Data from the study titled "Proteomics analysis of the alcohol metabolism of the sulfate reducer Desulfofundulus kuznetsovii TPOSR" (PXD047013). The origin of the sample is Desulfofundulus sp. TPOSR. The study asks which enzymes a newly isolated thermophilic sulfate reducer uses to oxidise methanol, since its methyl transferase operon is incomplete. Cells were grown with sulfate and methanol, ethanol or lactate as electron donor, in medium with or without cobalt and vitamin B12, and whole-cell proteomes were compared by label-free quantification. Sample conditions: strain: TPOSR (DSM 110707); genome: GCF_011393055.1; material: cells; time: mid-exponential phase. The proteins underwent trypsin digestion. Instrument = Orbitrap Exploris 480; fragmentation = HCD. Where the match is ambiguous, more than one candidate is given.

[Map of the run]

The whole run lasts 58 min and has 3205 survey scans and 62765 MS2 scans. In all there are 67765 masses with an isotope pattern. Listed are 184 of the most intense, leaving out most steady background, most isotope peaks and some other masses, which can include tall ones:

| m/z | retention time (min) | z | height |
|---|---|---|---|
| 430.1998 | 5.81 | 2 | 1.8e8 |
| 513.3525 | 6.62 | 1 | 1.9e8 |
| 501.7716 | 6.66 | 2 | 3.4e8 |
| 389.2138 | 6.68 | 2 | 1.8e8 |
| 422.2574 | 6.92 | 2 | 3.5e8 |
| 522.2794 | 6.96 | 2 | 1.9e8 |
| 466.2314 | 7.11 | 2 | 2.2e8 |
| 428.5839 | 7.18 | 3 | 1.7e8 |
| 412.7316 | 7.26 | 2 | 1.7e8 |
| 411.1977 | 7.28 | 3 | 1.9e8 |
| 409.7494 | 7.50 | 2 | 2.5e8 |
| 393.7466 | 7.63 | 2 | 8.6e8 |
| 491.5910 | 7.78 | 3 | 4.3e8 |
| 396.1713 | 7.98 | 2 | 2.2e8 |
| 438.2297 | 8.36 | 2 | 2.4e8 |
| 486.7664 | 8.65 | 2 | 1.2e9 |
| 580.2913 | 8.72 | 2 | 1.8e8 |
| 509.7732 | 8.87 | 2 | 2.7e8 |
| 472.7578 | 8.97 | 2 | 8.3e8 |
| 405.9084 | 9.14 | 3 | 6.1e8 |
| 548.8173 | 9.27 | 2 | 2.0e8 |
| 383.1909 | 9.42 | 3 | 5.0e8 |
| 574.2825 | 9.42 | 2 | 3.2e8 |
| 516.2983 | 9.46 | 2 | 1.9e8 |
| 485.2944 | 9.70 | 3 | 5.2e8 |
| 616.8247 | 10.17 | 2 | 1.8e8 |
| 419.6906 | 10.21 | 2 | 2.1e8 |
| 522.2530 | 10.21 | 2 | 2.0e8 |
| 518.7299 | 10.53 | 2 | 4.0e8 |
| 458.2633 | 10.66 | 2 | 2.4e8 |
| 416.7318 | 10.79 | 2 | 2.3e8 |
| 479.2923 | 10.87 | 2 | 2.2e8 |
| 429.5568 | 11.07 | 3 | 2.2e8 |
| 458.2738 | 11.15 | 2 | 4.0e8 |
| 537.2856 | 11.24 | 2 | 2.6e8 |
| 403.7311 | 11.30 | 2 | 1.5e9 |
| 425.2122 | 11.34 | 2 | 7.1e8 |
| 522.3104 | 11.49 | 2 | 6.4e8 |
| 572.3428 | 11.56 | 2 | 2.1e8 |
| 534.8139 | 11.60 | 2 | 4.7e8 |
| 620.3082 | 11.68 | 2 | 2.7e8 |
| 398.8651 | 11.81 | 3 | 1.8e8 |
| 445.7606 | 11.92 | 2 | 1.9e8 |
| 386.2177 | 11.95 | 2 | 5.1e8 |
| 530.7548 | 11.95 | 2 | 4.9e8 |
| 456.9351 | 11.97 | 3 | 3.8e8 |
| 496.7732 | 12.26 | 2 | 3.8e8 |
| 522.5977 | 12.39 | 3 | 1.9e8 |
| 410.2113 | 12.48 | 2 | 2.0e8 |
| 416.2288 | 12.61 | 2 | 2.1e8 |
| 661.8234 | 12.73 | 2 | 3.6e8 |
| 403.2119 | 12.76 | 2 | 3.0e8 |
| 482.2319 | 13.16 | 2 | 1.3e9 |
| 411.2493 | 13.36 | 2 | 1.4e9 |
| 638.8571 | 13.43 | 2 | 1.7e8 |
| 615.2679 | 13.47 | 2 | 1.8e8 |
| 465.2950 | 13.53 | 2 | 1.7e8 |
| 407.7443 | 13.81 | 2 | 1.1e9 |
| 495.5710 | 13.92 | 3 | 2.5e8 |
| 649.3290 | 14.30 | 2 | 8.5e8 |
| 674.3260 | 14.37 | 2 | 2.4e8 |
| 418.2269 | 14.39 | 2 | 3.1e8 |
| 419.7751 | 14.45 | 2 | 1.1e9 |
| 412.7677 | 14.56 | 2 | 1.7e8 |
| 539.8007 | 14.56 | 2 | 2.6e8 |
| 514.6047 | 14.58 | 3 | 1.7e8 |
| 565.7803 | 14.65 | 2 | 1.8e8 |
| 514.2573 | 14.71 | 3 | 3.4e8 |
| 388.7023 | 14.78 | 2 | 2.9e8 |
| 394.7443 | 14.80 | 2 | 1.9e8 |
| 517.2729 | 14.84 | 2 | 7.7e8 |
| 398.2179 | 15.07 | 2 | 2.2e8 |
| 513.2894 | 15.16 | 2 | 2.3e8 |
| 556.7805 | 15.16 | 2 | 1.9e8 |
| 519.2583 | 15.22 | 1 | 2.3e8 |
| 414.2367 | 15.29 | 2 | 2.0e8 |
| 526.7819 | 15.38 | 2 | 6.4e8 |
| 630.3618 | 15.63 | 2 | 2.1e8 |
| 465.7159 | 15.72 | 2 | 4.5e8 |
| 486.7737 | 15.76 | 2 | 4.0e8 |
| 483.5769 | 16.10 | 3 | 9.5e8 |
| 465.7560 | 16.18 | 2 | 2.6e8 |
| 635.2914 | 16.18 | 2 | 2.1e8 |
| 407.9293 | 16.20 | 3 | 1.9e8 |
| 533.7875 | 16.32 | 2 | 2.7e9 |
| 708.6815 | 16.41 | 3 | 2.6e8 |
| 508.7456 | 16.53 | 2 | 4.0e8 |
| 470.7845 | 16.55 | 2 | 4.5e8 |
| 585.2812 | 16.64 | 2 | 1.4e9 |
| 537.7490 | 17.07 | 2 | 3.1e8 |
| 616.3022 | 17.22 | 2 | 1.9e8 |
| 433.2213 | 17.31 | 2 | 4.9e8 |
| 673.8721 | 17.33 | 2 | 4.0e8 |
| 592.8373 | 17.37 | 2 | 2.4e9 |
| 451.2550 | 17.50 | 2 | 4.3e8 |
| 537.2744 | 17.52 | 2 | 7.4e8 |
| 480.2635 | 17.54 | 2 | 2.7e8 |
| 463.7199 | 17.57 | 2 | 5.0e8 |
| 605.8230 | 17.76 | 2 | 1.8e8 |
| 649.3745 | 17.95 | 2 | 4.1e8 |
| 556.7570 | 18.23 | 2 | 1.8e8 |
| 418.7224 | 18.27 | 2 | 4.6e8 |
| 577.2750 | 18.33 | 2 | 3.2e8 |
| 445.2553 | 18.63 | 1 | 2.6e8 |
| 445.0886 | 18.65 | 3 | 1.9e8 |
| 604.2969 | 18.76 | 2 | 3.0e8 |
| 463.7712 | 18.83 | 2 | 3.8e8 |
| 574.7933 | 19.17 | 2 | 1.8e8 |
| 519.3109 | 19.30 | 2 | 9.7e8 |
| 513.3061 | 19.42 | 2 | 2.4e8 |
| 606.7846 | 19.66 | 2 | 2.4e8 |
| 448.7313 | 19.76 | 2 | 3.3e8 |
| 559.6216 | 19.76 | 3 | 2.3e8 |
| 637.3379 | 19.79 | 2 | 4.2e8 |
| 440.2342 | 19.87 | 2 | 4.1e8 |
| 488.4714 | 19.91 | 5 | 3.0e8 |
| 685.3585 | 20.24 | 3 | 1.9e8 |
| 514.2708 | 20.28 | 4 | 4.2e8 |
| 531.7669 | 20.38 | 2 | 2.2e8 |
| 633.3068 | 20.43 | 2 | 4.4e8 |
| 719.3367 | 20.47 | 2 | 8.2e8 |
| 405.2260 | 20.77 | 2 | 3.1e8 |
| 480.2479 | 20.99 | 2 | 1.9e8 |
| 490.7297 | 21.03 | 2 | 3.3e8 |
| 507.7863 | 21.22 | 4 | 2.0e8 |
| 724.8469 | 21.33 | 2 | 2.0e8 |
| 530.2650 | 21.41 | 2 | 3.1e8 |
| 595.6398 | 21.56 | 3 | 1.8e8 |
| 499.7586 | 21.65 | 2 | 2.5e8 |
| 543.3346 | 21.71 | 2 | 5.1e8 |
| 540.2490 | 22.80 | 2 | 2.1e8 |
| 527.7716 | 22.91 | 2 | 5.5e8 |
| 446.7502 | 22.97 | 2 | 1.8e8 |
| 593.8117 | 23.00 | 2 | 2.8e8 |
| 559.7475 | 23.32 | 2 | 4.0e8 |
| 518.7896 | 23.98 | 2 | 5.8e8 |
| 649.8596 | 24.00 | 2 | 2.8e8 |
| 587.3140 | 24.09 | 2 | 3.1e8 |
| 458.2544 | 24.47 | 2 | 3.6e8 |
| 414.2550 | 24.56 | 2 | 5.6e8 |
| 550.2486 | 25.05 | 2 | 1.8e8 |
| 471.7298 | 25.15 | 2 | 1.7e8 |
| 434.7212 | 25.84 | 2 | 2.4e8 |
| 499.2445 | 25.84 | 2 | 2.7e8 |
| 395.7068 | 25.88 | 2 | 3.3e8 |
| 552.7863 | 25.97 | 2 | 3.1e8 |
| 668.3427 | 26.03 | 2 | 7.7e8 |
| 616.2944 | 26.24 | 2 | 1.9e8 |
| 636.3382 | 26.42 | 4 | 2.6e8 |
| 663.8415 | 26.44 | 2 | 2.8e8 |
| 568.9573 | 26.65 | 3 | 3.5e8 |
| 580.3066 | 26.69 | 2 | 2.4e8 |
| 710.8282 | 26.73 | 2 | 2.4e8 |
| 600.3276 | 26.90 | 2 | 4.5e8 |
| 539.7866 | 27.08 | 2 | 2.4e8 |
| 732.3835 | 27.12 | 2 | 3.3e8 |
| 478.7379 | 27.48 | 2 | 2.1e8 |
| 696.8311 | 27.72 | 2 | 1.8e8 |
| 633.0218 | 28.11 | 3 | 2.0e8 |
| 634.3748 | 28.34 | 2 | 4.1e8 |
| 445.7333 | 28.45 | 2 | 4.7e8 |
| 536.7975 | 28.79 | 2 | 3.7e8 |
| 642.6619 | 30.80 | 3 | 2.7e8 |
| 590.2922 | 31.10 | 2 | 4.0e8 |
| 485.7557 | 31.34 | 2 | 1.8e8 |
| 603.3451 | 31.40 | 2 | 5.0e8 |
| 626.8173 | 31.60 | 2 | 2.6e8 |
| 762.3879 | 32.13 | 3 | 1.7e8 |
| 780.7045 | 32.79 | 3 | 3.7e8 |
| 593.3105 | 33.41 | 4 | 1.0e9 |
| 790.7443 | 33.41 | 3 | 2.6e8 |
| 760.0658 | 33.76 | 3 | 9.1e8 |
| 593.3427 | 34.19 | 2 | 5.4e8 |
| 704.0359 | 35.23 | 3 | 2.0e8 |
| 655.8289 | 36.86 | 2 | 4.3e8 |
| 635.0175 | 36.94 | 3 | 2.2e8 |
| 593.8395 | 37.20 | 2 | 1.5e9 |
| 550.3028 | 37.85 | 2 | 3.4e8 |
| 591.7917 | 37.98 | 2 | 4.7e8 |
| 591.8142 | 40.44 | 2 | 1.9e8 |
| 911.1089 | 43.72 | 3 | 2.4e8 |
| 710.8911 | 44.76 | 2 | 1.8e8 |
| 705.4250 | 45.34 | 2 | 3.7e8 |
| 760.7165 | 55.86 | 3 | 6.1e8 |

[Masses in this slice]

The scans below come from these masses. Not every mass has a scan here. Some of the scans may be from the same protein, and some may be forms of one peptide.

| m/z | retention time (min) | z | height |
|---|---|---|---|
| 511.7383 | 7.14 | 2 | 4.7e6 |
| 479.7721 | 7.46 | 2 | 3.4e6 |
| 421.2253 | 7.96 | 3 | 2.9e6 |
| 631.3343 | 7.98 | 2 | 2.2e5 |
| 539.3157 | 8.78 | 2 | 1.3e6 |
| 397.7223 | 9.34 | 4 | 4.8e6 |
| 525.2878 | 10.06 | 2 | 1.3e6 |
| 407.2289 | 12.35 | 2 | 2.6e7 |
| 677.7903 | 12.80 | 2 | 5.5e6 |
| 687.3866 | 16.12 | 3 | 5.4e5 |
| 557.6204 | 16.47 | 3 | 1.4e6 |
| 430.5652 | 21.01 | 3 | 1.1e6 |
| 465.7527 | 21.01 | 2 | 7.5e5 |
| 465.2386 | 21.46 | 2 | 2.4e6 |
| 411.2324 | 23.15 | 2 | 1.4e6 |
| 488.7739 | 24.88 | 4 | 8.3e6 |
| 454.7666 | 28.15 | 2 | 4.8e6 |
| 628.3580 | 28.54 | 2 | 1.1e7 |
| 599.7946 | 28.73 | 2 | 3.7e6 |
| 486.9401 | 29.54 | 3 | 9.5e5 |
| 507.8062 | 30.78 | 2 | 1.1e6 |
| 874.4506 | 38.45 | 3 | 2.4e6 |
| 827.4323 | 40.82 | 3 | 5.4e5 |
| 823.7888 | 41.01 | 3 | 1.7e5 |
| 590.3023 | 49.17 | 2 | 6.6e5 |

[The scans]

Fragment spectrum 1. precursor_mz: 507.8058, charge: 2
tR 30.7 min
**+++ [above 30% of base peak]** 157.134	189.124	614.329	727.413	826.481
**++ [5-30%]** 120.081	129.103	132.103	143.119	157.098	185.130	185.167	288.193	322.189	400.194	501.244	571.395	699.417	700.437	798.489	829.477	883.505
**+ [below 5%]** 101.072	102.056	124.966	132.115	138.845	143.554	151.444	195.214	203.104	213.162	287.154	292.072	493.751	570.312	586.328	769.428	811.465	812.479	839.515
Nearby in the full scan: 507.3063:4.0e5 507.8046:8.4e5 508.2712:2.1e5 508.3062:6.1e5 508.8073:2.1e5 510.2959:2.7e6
Shortlist:
1. RQDTILVGL (confidence 99%)
Protein: 4Fe-4S dicluster domain-containing protein (SAMN02745219_00916, A0A1M6DHD7, Desulfofundulus thermosubterraneus)
Matched peaks:
ion	m/z
imm. Q	101.072
VG-CO internal	129.103
y1	132.103
VG internal	157.098
LV-CO internal	185.167
y2	189.124
LV internal	213.162
y3	288.193
b3	400.194
b4	501.244
b5	614.329
a6	699.417
b6	727.413
a7	798.489
b7	826.481
b8	883.505

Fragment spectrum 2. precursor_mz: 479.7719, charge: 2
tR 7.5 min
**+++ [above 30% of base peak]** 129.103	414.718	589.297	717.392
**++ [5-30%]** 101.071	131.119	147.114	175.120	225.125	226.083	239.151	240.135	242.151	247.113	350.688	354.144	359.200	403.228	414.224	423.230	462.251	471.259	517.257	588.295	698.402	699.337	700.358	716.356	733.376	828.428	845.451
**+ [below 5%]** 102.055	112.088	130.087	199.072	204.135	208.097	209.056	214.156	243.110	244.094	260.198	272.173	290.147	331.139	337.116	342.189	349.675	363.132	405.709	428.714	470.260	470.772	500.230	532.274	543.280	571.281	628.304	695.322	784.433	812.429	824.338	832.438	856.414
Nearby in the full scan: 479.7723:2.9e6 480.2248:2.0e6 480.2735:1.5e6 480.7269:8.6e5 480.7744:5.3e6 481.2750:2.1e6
Shortlist:
1. LQKGELDR (confidence 99%)
Protein: Tetratricopeptide repeat-containing protein (SAMN02745219_00875, A0A1M6DA09, Desulfofundulus thermosubterraneus)
Matched peaks:
ion	m/z
imm. Q	101.071
imm. E	102.055
imm. R-NH3	112.088
y1	175.120
a2	214.156
b2-NH3	225.125
b2	242.151
y2	290.147
y6-NH3++	350.688
y6++	359.200
y3	403.228
y7-H2O++	414.224
y7-NH3++	414.718
y7++	423.230
precursor-NH3++	471.259
y4	532.274
y5-H2O	571.281
y5	589.297
y6	717.392
y7-NH3	828.428
y7	845.451

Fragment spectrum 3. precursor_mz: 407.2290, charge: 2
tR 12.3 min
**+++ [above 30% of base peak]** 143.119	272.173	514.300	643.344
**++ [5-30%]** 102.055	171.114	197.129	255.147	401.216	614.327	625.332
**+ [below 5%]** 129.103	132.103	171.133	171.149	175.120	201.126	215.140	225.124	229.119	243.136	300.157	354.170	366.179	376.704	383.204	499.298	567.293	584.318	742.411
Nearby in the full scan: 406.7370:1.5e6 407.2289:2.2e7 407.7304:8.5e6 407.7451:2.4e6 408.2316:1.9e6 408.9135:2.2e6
Shortlist:
1. AVEIEPR (confidence 99%)
Protein: Tetratricopeptide repeat-containing protein (SAMN02745219_00875, A0A1M6DA09, Desulfofundulus thermosubterraneus) (or a close relative)
Matched peaks:
ion	m/z
imm. E	102.055
a2	143.119
b2	171.114
y1	175.120
VE-CO internal	201.126
EI-CO internal	215.140
EI-H2O internal	225.124
VE internal	229.119
EI internal	243.136
y2-NH3	255.147
y2	272.173
b3	300.157
y3-H2O	383.204
y3	401.216
y4	514.300
y5-H2O	625.332
y5	643.344
y6	742.411

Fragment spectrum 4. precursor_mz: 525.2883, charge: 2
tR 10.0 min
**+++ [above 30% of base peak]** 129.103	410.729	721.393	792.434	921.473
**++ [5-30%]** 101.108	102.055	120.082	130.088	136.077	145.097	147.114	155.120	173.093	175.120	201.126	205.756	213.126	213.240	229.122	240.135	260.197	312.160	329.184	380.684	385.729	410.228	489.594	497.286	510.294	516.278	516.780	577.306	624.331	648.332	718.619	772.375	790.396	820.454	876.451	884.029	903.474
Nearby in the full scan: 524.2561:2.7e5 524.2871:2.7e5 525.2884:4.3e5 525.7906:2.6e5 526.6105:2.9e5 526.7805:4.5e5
Shortlist:
1. KEAPNYSLK (confidence 99%)
Protein: Inosine-5'-monophosphate dehydrogenase (guaB, A0A1M6CIL3, Desulfofundulus thermosubterraneus)
Matched peaks:
ion	m/z
a1	101.108
imm. E	102.055
y1-H2O	129.103
y1-NH3	130.088
imm. Y	136.077
y1	147.114
SL internal	201.126
b2-H2O	240.135
y2	260.197
b3-NH3	312.160
b3	329.184
y4	510.294
precursor-H2O++	516.278
precursor-NH3++	516.780
y5	624.331
y6	721.393
b7-H2O	772.375
y7	792.434
b8	903.474
y8	921.473

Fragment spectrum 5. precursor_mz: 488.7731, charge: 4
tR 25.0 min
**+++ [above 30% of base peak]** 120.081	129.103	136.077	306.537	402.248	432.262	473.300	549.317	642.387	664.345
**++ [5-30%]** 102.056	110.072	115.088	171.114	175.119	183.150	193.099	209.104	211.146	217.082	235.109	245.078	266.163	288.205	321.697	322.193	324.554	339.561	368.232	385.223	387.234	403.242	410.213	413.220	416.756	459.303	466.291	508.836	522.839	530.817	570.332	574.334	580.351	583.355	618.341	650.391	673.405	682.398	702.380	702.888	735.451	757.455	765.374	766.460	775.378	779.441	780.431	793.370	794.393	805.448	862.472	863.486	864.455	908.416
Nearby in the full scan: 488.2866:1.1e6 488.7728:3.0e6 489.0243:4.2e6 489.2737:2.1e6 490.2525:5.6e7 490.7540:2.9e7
Shortlist:
1. HKVEKLPIVDEDFNLR (confidence 98%)
Protein: Inosine-5'-monophosphate dehydrogenase (guaB, A0A1M6CIL3, Desulfofundulus thermosubterraneus)
Matched peaks:
ion	m/z
imm. E	102.056
imm. H	110.072
imm. F	120.081
y1	175.119
LP-CO internal	183.150
LP internal	211.146
DE-CO internal	217.082
DE internal	245.078
b2	266.163
y2	288.205
b6++	368.232
y3-NH3	385.223
b10+++	387.234
y3	402.248
b7++	416.756
b8++	473.300
b9++	522.839
y4	549.317
b10++	580.351
y5	664.345
b12++	702.380
b12++ isotope	702.888
b6	735.451
y6-H2O	775.378
y7	908.416

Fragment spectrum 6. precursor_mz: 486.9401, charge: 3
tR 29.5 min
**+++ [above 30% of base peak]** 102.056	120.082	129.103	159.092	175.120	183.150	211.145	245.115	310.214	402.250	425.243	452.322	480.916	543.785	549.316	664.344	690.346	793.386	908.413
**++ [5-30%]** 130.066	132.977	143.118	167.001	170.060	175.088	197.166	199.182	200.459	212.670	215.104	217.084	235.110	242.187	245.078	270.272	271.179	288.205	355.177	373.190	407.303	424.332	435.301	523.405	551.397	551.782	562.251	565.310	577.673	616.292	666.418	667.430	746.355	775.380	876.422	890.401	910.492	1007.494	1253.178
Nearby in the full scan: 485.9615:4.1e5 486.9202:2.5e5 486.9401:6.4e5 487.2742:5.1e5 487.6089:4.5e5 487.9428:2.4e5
Against scan 5, this peptide measures about 493.26 Da lighter. Shared peaks include scan 5's y1, y2, y3, y4, y5 and y7. Moved by the same mass: scan 5's b6 to 242.187 (b2 here).
Shortlist:
1. KLPIVDEDFNLR (confidence 99%)
Protein: Inosine-5'-monophosphate dehydrogenase (guaB, A0A1M6CIL3, Desulfofundulus thermosubterraneus)
Matched peaks:
ion	m/z
imm. E	102.056
imm. F	120.082
y1	175.120
LP-CO internal	183.150
LP internal	211.145
VD internal	215.104
DE-CO internal	217.084
b2	242.187
DE internal	245.078
y2-NH3	271.179
y2	288.205
PIV internal	310.214
y3	402.250
a4	424.332
PIVD internal	425.243
b4-NH3	435.301
b4	452.322
y4	549.316
b5	551.397
y9-H2O++	551.782
y5	664.344
b6	666.418
y6-H2O	775.380
y6	793.386
y7-H2O	890.401
y7	908.413
b8	910.492
y8	1007.494

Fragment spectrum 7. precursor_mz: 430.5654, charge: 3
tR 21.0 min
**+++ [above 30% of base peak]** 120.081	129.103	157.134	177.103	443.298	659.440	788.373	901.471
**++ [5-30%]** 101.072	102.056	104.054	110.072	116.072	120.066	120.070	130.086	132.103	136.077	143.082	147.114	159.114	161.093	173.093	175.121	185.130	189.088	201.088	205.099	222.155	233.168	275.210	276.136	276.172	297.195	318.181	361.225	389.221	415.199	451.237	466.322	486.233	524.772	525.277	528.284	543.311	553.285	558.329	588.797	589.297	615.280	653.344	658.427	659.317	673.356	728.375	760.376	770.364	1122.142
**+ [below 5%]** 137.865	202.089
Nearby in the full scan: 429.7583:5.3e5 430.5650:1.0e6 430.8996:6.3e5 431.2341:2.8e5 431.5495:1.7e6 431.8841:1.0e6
Shortlist:
1. IAGFLDDDPAKK (confidence 99%)
Protein: Undecaprenyl-phosphate galactose phosphotransferase (SAMN02745219_03209, A0A1M6LPV0, Desulfofundulus thermosubterraneus)
Matched peaks:
ion	m/z
imm. F	120.081
y1-H2O	129.103
y1-NH3	130.086
y1	147.114
a2	157.134
GF-CO internal	177.103
b2	185.130
GF internal	205.099
y4++	222.155
y2	275.210
AGF internal	276.136
PAK internal	297.195
GFL internal	318.181
a4	361.225
b4	389.221
y4	443.298
y8++	451.237
y9++	524.772
y10++	553.285
y5	558.329
y11++	588.797
y11++ isotope	589.297
y6	673.356
y7-H2O	770.364
y7	788.373
y8	901.471

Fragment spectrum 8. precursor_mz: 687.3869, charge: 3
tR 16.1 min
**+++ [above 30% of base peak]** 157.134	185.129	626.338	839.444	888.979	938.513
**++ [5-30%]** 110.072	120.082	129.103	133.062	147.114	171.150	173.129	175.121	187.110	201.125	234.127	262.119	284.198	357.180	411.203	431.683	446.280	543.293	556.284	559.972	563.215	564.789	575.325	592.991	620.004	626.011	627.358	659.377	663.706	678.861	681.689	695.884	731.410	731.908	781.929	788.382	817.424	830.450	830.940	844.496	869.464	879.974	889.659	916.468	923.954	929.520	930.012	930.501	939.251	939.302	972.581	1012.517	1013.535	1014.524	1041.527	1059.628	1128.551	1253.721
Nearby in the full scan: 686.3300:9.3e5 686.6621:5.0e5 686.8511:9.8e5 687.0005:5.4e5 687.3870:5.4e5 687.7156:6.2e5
Shortlist:
1. AIVVDTAHGHSKGVLETVAR (confidence 99%)
Protein: Inosine-5'-monophosphate dehydrogenase (guaB, A0A1M6CIL3, Desulfofundulus thermosubterraneus)
Matched peaks:
ion	m/z
imm. H	110.072
a2	157.134
TV-CO internal	173.129
y1	175.121
b2	185.129
TV internal	201.125
b3	284.198
y4	446.280
y5	575.325
y17+++	592.991
y18+++	626.011
y12++	627.358
y19+++	663.706
y13++	695.884
y14++	731.410
y14++ isotope	731.908
y15++	781.929
y16-H2O++	830.450
y16-NH3++	830.940
y16++	839.444
y8	844.496
y17-H2O++	879.974
y17++	888.979
y18-H2O++	929.520
y18-NH3++	930.012
y18++	938.513
y9	972.581
y10	1059.628
y12	1253.721

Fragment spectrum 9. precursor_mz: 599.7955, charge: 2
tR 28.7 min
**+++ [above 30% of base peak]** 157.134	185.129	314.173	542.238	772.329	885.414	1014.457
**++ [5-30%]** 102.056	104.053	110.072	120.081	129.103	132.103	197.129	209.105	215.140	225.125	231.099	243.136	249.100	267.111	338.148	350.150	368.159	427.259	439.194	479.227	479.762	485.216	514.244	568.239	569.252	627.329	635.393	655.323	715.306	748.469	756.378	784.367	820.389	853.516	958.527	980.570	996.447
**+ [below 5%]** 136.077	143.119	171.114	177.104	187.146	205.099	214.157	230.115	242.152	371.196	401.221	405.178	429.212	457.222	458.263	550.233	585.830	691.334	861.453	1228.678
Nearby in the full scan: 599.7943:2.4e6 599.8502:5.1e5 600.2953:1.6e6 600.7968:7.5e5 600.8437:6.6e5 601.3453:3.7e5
Shortlist:
1. ALELGFEAHPD (confidence 99%)
Protein: Tetratricopeptide repeat-containing protein (SAMN02745219_00875, A0A1M6DA09, Desulfofundulus thermosubterraneus)
Matched peaks:
ion	m/z
imm. E	102.056
imm. H	110.072
imm. F	120.081
LG-CO internal	143.119
a2	157.134
LG internal	171.114
GF-CO internal	177.104
b2	185.129
GF internal	205.099
AH internal	209.105
LE-CO internal	215.140
LE-H2O internal	225.125
y2	231.099
LE internal	243.136
b3	314.173
EAH internal	338.148
y3-H2O	350.150
y3	368.159
GFEA internal	405.178
b4	427.259
y4	439.194
FEAH internal	485.216
y5-H2O	550.233
y5	568.239
y6	715.306
y7	772.329
y8	885.414
y9-H2O	996.447
y9	1014.457

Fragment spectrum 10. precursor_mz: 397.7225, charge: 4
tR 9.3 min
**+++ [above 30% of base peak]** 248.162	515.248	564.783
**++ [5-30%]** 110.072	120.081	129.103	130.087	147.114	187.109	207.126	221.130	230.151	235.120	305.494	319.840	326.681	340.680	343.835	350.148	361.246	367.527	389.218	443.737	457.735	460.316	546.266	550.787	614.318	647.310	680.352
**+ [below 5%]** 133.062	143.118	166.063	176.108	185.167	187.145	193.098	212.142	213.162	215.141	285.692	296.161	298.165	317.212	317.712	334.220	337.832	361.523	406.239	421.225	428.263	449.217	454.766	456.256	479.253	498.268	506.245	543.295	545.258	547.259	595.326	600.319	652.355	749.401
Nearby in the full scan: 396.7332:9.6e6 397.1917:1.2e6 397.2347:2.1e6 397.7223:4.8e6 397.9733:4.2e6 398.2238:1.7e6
Shortlist:
1. GLRESHPHDVVITK (confidence 99%)
Protein: Inosine-5'-monophosphate dehydrogenase (guaB, A0A1M6CIL3, Desulfofundulus thermosubterraneus)
Matched peaks:
ion	m/z
imm. H	110.072
y1-H2O	129.103
y1-NH3	130.087
a2	143.118
y1	147.114
VI-CO internal	185.167
IT-CO internal	187.145
HP-CO internal	207.126
VI internal	213.162
IT internal	215.141
y2-H2O	230.151
HP internal	235.120
y2	248.162
b8+++	305.494
b6++	340.680
b9+++	343.835
PHD internal	350.148
y3	361.246
y7++	406.239
y11+++	421.225
a4	428.263
PHDV internal	449.217
y8++	454.766
b4	456.256
b8++	457.735
y4	460.316
b9-H2O++	506.245
b9++	515.248
b5	543.295
b10++	564.783
b11++	614.318
a6	652.355
b6	680.352

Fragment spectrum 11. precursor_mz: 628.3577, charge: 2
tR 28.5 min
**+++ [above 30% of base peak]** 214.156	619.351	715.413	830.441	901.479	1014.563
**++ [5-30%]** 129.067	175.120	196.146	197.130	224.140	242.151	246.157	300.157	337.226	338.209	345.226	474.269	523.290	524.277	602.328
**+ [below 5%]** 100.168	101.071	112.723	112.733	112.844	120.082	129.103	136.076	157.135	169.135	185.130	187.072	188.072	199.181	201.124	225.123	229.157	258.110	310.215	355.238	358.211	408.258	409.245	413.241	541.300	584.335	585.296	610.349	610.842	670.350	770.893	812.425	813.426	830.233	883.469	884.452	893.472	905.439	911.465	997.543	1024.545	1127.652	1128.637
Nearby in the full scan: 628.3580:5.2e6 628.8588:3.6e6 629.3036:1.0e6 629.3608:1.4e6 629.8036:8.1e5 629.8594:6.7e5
Shortlist:
1. QIIADLQEVAR (confidence 99%)
Protein: 4Fe-4S dicluster domain-containing protein (SAMN02745219_00916, A0A1M6DHD7, Desulfofundulus thermosubterraneus)
Matched peaks:
ion	m/z
a1	101.071
IA-CO internal	157.135
y1	175.120
IA internal	185.130
AD internal	187.072
a2	214.156
b2-H2O	224.140
b2-NH3	225.123
b2	242.151
y2	246.157
QE internal	258.110
IAD internal	300.157
b3-H2O	337.226
b3-NH3	338.209
y3	345.226
b3	355.238
y6++	358.211
b4-H2O	408.258
b4-NH3	409.245
IIAD internal	413.241
y4	474.269
b5-H2O	523.290
b5-NH3	524.277
b5	541.300
y5-NH3	585.296
y5	602.328
precursor-H2O++	619.351
y6	715.413
y7-H2O	812.425
y7	830.441
y8-H2O	883.469
y8-NH3	884.452
b8-H2O	893.472
y8	901.479
y9-NH3	997.543
y9	1014.563
y10	1127.652

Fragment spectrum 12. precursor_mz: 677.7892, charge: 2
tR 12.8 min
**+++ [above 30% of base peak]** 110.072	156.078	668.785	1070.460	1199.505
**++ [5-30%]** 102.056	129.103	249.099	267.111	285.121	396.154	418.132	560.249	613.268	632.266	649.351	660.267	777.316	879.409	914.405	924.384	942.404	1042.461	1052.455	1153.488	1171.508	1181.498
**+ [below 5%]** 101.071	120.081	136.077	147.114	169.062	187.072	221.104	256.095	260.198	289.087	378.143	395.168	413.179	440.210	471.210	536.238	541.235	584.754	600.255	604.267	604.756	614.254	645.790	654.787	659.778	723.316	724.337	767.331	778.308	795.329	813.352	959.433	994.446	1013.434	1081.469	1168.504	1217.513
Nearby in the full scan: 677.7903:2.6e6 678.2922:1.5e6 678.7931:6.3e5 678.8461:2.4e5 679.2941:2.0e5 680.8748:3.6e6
Shortlist:
1. EGSSDRYFQEH (confidence 99%)
Protein: Inosine-5'-monophosphate dehydrogenase (guaB, A0A1M6CIL3, Desulfofundulus thermosubterraneus)
Matched peaks:
ion	m/z
imm. Q	101.071
a1	102.056
imm. H	110.072
imm. F	120.081
imm. Y	136.077
y1	156.078
b2-H2O	169.062
b2	187.072
b3-H2O	256.095
y2-H2O	267.111
y2	285.121
y3-H2O	395.168
y3-NH3	396.154
y3	413.179
y6++	440.210
y8++	541.235
y4	560.249
y9++	584.754
b10++	600.255
y10-H2O++	604.267
y10-NH3++	604.756
y10++	613.268
b6-H2O	614.254
b6	632.266
precursor-H2O++	668.785
y5	723.316
a7	767.331
b7-H2O	777.316
b7-NH3	778.308
b7	795.329
y6	879.409
a8	914.405
b8-H2O	924.384
b8	942.404
y7	994.446
a9	1042.461
b9-H2O	1052.455
b9	1070.460
y8	1081.469
y9	1168.504
a10	1171.508
b10-H2O	1181.498
b10	1199.505

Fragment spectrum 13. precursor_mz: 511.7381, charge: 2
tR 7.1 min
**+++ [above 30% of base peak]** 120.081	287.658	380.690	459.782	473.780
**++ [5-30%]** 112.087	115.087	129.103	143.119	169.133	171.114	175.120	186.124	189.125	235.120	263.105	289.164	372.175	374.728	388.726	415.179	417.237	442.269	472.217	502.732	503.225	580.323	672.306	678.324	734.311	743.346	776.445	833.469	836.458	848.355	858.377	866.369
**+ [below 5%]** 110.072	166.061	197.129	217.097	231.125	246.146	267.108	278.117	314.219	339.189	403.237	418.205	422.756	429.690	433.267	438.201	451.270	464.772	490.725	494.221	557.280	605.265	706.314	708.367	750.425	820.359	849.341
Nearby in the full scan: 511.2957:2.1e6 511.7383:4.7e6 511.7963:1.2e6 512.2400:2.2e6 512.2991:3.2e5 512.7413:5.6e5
Shortlist:
1. FDADRENR (confidence 99%)
Protein: 4Fe-4S dicluster domain-containing protein (SAMN02745219_00916, A0A1M6DHD7, Desulfofundulus thermosubterraneus)
Matched peaks:
ion	m/z
imm. R-NH3	112.087
imm. F	120.081
y1	175.120
b2	263.105
y4++	287.658
y2	289.164
y6-NH3++	372.175
y6++	380.690
y3	418.205
y7-NH3++	429.690
y7++	438.201
ADRE internal	472.217
precursor-H2O++	502.732
precursor-NH3++	503.225
y4-NH3	557.280
b5	605.265
y5-NH3	672.306
a6	706.314
b6	734.311
y6-NH3	743.346
a7	820.359
b7	848.355
y7-NH3	858.377

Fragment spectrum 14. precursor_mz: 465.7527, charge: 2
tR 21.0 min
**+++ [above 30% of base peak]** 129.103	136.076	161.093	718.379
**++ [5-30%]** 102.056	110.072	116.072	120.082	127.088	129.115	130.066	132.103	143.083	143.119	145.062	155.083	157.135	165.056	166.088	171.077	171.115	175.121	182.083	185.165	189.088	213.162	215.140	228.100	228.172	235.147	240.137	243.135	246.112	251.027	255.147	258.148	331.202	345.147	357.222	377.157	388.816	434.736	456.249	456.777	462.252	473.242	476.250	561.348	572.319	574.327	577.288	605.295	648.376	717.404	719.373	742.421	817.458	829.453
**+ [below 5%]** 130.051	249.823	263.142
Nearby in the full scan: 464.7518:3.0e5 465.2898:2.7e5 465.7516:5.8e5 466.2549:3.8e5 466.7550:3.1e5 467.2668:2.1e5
Shortlist:
1. TSGLVKYY (confidence 99%)
Protein: ABC-2 type transport system ATP-binding protein (SAMN02745219_00204, A0A1M6AMH7, Desulfofundulus thermosubterraneus)
Matched peaks:
ion	m/z
imm. Y	136.076
a2	161.093
b2-H2O	171.077
y1	182.083
b2	189.088
b3-H2O	228.100
SGL-H2O internal	240.137
b3	246.112
SGL internal	258.148
y2	345.147
y3	473.242
y4	572.319
y6	742.421
y7	829.453

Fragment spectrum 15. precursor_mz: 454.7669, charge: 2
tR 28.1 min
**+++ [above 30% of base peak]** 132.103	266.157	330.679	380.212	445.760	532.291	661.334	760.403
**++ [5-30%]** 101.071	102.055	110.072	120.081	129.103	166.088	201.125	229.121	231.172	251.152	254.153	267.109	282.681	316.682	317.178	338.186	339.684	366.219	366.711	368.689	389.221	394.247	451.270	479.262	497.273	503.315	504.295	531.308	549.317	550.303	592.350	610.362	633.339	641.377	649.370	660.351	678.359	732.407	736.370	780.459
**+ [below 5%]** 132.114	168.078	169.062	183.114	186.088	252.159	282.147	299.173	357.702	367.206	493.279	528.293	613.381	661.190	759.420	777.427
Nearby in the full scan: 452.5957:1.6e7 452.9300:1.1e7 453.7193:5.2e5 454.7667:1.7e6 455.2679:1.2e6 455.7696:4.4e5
Shortlist:
1. QGLLHEVL (confidence 99%)
Protein: ABC-2 type transport system ATP-binding protein (SAMN02745219_00204, A0A1M6AMH7, Desulfofundulus thermosubterraneus)
Matched peaks:
ion	m/z
a1	101.071
imm. E	102.055
imm. H	110.072
y1	132.103
b2-H2O	168.078
b2-NH3	169.062
b2	186.088
EV-CO internal	201.125
EV internal	229.121
y2	231.172
LH internal	251.152
b5-H2O++	266.157
HE internal	267.109
b3-NH3	282.147
b3	299.173
b6-H2O++	330.679
b6++	339.684
b7-H2O++	380.212
b7++	389.221
b4-H2O	394.247
precursor-H2O++	445.760
y4-H2O	479.262
LLHE internal	493.279
y4	497.273
b5-H2O	531.308
b5-NH3	532.291
b5	549.317
y5-H2O	592.350
y5	610.362
b6-H2O	660.351
b6-NH3	661.334
b6	678.359
b7-H2O	759.420
b7-NH3	760.403
b7	777.427
y7	780.459

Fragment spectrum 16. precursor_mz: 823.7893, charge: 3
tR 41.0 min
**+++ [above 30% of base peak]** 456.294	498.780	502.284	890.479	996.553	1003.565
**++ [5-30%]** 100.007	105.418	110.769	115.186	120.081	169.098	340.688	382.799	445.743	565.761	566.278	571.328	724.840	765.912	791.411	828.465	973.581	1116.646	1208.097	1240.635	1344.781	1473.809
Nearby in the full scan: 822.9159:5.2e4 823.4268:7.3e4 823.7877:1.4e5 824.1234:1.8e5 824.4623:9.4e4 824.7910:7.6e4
Shortlist:
1. SLIHDPQVLLLDEPASGLDPLAR (confidence 90%)
Protein: ABC-2 type transport system ATP-binding protein (SAMN02745219_00204, A0A1M6AMH7, Desulfofundulus thermosubterraneus)
Matched peaks:
ion	m/z
PA internal	169.098
b8++	445.743
y4	456.294
y10++	498.780
b9++	502.284
y5	571.328
b7	791.411
y8	828.465
b8	890.479
y10	996.553
b9	1003.565
b10	1116.646
y12	1240.635
b13	1473.809

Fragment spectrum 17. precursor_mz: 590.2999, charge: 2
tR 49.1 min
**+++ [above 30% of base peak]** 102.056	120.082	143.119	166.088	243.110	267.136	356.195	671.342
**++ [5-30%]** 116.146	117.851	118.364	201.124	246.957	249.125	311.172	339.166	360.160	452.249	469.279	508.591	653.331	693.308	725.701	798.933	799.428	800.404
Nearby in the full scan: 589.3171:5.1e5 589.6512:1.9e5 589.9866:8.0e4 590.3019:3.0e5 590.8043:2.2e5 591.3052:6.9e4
Shortlist:
1. QNILSDLETF (confidence 99%)
Protein: SpoIIE family protein phosphatase (GFC01_14680, A0A6N7ITV2, Desulfofundulus thermobenzoicus)
Matched peaks:
ion	m/z
imm. E	102.056
imm. F	120.082
y1	166.088
LS internal	201.124
b2	243.110
y2-H2O	249.125
y2	267.136
b3-NH3	339.166
b3	356.195
b4-NH3	452.249
b4	469.279
b6-H2O	653.331
b6	671.342
y6-H2O	693.308

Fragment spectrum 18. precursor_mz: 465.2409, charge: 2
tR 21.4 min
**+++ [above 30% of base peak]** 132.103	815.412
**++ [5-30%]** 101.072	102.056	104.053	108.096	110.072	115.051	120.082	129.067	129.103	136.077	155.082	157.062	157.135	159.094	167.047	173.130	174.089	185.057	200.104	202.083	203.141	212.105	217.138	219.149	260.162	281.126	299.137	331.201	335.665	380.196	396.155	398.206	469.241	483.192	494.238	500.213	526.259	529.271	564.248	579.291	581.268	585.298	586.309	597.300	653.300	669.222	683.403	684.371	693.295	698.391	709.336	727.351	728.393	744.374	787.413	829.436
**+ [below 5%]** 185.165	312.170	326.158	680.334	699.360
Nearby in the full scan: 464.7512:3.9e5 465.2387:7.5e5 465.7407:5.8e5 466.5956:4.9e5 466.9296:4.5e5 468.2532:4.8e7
Shortlist:
1. SNPNSVAGAL (confidence 99%)
Protein: Stage V sporulation protein SpoVS (spoVS, A0A6N7ITH4, Desulfofundulus thermobenzoicus)
Matched peaks:
ion	m/z
y1	132.103
a2	174.089
b2-NH3	185.057
AGA internal	200.104
b2	202.083
y2	203.141
y3	260.162
b3-H2O	281.126
b3	299.137
y4	331.201
b4-NH3	396.155
PNSV internal	398.206
PNSVA internal	469.241
b5-NH3	483.192
b5	500.213
b6-H2O	581.268
b7-NH3	653.300
b8-H2O	709.336
y8	728.393

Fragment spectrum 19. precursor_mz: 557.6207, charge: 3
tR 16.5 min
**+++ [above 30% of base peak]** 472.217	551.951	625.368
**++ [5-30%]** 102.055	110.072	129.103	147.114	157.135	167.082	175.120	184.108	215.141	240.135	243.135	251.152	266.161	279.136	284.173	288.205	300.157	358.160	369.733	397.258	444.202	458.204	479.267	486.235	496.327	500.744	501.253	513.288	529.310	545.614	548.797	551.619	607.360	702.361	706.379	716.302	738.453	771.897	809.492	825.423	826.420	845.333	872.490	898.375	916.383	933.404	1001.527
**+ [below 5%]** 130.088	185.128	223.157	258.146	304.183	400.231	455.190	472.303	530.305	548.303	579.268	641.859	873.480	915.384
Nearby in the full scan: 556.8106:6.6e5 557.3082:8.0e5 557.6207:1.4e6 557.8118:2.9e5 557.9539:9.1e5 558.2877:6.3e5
Shortlist:
1. QMEKTDEAIEVLHK (confidence 99%)
Protein: Tetratricopeptide repeat-containing protein (SAMN02745219_00875, A0A1M6DA09, Desulfofundulus thermosubterraneus)
Matched peaks:
ion	m/z
imm. E	102.055
imm. H	110.072
y1-H2O	129.103
y1-NH3	130.088
y1	147.114
AI-CO internal	157.135
AI internal	185.128
IE-CO internal	215.141
LH-CO internal	223.157
EK-H2O internal	240.135
IE internal	243.135
LH internal	251.152
EK internal	258.146
y2-H2O	266.161
y2	284.173
y5-H2O++	304.183
b6-H2O++	358.160
y6++	369.733
y3	397.258
b8-H2O++	458.204
EVLH internal	479.267
y4	496.327
precursor-H2O+++	551.619
precursor-NH3+++	551.951
b10-H2O++	579.268
y5-H2O	607.360
y5	625.368
y11++	641.859
y12++	706.379
b6-NH3	716.302
y6	738.453
y13++	771.897
y7	809.492
b7-NH3	845.333
b8-H2O	915.384
b8-NH3	916.383
b8	933.404

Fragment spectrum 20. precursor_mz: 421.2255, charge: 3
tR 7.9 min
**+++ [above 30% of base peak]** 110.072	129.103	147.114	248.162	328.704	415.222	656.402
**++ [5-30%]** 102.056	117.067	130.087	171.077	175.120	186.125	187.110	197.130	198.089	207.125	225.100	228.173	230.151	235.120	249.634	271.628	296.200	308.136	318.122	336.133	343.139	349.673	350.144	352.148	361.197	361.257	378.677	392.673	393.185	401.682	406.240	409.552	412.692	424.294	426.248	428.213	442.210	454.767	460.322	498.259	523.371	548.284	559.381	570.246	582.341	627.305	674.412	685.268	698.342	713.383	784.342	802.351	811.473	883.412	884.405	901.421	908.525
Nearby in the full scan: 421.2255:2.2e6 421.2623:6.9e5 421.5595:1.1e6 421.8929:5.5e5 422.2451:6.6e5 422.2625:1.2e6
Compared with scan 10, this peptide measures about 326.21 Da lighter. Shared peaks include scan 10's y1, y2, y7++ and y8++. Shifted by that mass, divided by the ion's charge: that scan's b9++ to 352.148 (b6++ here), b10++ to 401.682 (b7++ here).
Shortlist:
1. ESHPHDVVITK (confidence 99%)
Protein: Inosine-5'-monophosphate dehydrogenase (guaB, A0A1M6CIL3, Desulfofundulus thermosubterraneus)
Matched peaks:
ion	m/z
a1	102.056
imm. H	110.072
y1-H2O	129.103
y1-NH3	130.087
y1	147.114
HP-CO internal	207.125
SH internal	225.100
y2-H2O	230.151
HP internal	235.120
y2	248.162
y6-H2O++	328.704
b3-H2O	336.133
b6-H2O++	343.139
b6++	352.148
b7-H2O++	392.673
b7++	401.682
y7++	406.240
precursor-H2O+++	415.222
b8-H2O++	442.210
y8++	454.767
PHDVV internal	548.284
y5	559.381
b5-H2O	570.246
y6-H2O	656.402
y6	674.412
b6-H2O	685.268
b7-H2O	784.342
b7	802.351
y7	811.473
b8-H2O	883.412
b8	901.421
y8	908.525

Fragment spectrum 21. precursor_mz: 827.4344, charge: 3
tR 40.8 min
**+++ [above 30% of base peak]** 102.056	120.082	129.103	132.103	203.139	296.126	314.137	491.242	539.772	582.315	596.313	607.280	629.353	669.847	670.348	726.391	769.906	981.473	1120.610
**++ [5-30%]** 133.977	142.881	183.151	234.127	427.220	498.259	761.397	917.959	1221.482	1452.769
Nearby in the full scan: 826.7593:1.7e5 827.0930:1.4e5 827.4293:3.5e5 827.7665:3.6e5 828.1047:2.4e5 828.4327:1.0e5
Shortlist:
1. RSEHGVISDPIFLSPESPISEAL (confidence 90%)
Protein: Inosine-5'-monophosphate dehydrogenase (guaB, A0A1M6CIL3, Desulfofundulus thermosubterraneus)
Matched peaks:
ion	m/z
imm. E	102.056
imm. F	120.082
y1	132.103
y2	203.139
SPE-H2O internal	296.126
SPE internal	314.137
LSPE internal	427.220
b9++	491.242
PISEA internal	498.259
b10++	539.772
b11++	596.313
y6	629.353
b12++	669.847
b13++	726.391
b14++	769.906
b17-NH3++	917.959
b9	981.473

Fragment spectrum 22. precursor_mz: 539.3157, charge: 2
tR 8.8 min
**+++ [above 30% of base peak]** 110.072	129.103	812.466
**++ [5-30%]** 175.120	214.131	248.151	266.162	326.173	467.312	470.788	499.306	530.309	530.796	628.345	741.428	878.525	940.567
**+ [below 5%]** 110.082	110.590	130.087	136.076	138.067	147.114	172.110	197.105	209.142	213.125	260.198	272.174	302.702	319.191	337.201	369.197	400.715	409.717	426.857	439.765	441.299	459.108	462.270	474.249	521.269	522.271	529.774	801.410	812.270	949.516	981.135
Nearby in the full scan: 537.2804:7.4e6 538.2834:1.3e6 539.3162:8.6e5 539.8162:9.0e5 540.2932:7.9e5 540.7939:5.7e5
Shortlist:
1. HKAIELNPR (confidence 99%)
Protein: Tetratricopeptide repeat-containing protein (SAMN02745219_00875, A0A1M6DA09, Desulfofundulus thermosubterraneus)
Matched peaks:
ion	m/z
imm. H	110.072
y1	175.120
b2-H2O	248.151
b2	266.162
y2	272.174
b3-H2O	319.191
b3	337.201
y8-NH3++	462.270
y8++	470.788
y4	499.306
precursor-H2O++	530.309
precursor-NH3++	530.796
y5	628.345
y6	741.428
y7	812.466
y8	940.567

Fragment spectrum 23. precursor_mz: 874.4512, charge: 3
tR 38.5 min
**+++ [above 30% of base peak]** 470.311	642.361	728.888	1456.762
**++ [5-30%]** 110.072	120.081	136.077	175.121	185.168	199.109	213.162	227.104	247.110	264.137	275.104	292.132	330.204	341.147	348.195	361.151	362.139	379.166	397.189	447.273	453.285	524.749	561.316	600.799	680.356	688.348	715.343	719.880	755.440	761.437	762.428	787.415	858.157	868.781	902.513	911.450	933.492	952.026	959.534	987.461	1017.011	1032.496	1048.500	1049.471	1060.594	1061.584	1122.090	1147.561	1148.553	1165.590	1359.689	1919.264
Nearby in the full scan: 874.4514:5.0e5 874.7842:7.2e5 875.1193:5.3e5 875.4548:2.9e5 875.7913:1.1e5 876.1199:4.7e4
Shortlist: no confident match

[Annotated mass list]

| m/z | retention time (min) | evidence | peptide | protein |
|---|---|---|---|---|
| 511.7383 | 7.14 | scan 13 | FDADRENR | 4Fe-4S dicluster domain-containing protein (A0A1M6DHD7) |
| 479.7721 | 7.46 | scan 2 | LQKGELDR | Tetratricopeptide repeat-containing protein (A0A1M6DA09) |
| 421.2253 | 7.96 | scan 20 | ESHPHDVVITK | guaB |
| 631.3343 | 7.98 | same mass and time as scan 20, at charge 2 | ESHPHDVVITK | guaB |
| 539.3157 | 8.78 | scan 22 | HKAIELNPR | Tetratricopeptide repeat-containing protein (A0A1M6DA09) |
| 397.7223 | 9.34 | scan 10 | GLRESHPHDVVITK | guaB |
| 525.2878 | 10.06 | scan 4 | KEAPNYSLK | guaB |
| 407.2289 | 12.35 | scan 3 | AVEIEPR | Tetratricopeptide repeat-containing protein (A0A1M6DA09) (or a close relative) |
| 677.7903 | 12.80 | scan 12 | EGSSDRYFQEH | guaB |
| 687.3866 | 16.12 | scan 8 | AIVVDTAHGHSKGVLETVAR | guaB |
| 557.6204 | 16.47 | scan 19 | QMEKTDEAIEVLHK | Tetratricopeptide repeat-containing protein (A0A1M6DA09) |
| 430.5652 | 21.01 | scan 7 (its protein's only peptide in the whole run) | IAGFLDDDPAKK | Undecaprenyl-phosphate galactose phosphotransferase (A0A1M6LPV0) (rests on one peptide) |
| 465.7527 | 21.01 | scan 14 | TSGLVKYY | ABC-2 type transport system ATP-binding protein (A0A1M6AMH7) |
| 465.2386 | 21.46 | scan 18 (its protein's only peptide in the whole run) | SNPNSVAGAL | spoVS (rests on one peptide) |
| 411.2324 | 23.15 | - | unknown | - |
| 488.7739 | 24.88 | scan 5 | HKVEKLPIVDEDFNLR | guaB |
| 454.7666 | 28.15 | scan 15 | QGLLHEVL | ABC-2 type transport system ATP-binding protein (A0A1M6AMH7) |
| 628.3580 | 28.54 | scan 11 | QIIADLQEVAR | 4Fe-4S dicluster domain-containing protein (A0A1M6DHD7) |
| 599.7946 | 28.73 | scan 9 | ALELGFEAHPD | Tetratricopeptide repeat-containing protein (A0A1M6DA09) |
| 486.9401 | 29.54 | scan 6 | KLPIVDEDFNLR | guaB |
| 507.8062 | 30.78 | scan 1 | RQDTILVGL | 4Fe-4S dicluster domain-containing protein (A0A1M6DHD7) |
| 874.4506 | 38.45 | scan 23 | unknown | - |
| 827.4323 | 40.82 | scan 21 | RSEHGVISDPIFLSPESPISEAL | guaB |
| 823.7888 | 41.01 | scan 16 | SLIHDPQVLLLDEPASGLDPLAR | ABC-2 type transport system ATP-binding protein (A0A1M6AMH7) |
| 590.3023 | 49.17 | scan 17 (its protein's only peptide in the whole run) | QNILSDLETF | SpoIIE family protein phosphatase (A0A6N7ITV2) (rests on one peptide) |

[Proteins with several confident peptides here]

- Scans 1, 11 and 13: 3 peptides of 4Fe-4S dicluster domain-containing protein (SAMN02745219_00916, A0A1M6DHD7, Desulfofundulus thermosubterraneus). These scans cover residues 122-130, 185-192 and 334-344 of its 346 residues.
- Scans 2, 3, 9, 19 and 22: 5 peptides of Tetratricopeptide repeat-containing protein (SAMN02745219_00875, A0A1M6DA09, Desulfofundulus thermosubterraneus). These scans cover residues 85-91, 105-125, 138-145 and 187-197 of its 208 residues. 1 of the peptides could also come from a close relative.
- Scans 4, 5, 6, 8, 10, 12, 20 and 21: 8 peptides of Inosine-5'-monophosphate dehydrogenase (guaB, A0A1M6CIL3, Desulfofundulus thermosubterraneus). These scans cover residues 91-113, 179-194, 245-264, 397-407 and 465-486 of its 486 residues.
- Scans 14, 15 and 16: 3 peptides of ABC-2 type transport system ATP-binding protein (SAMN02745219_00204, A0A1M6AMH7, Desulfofundulus thermosubterraneus). These scans cover residues 4-11, 146-168 and 213-220 of its 308 residues.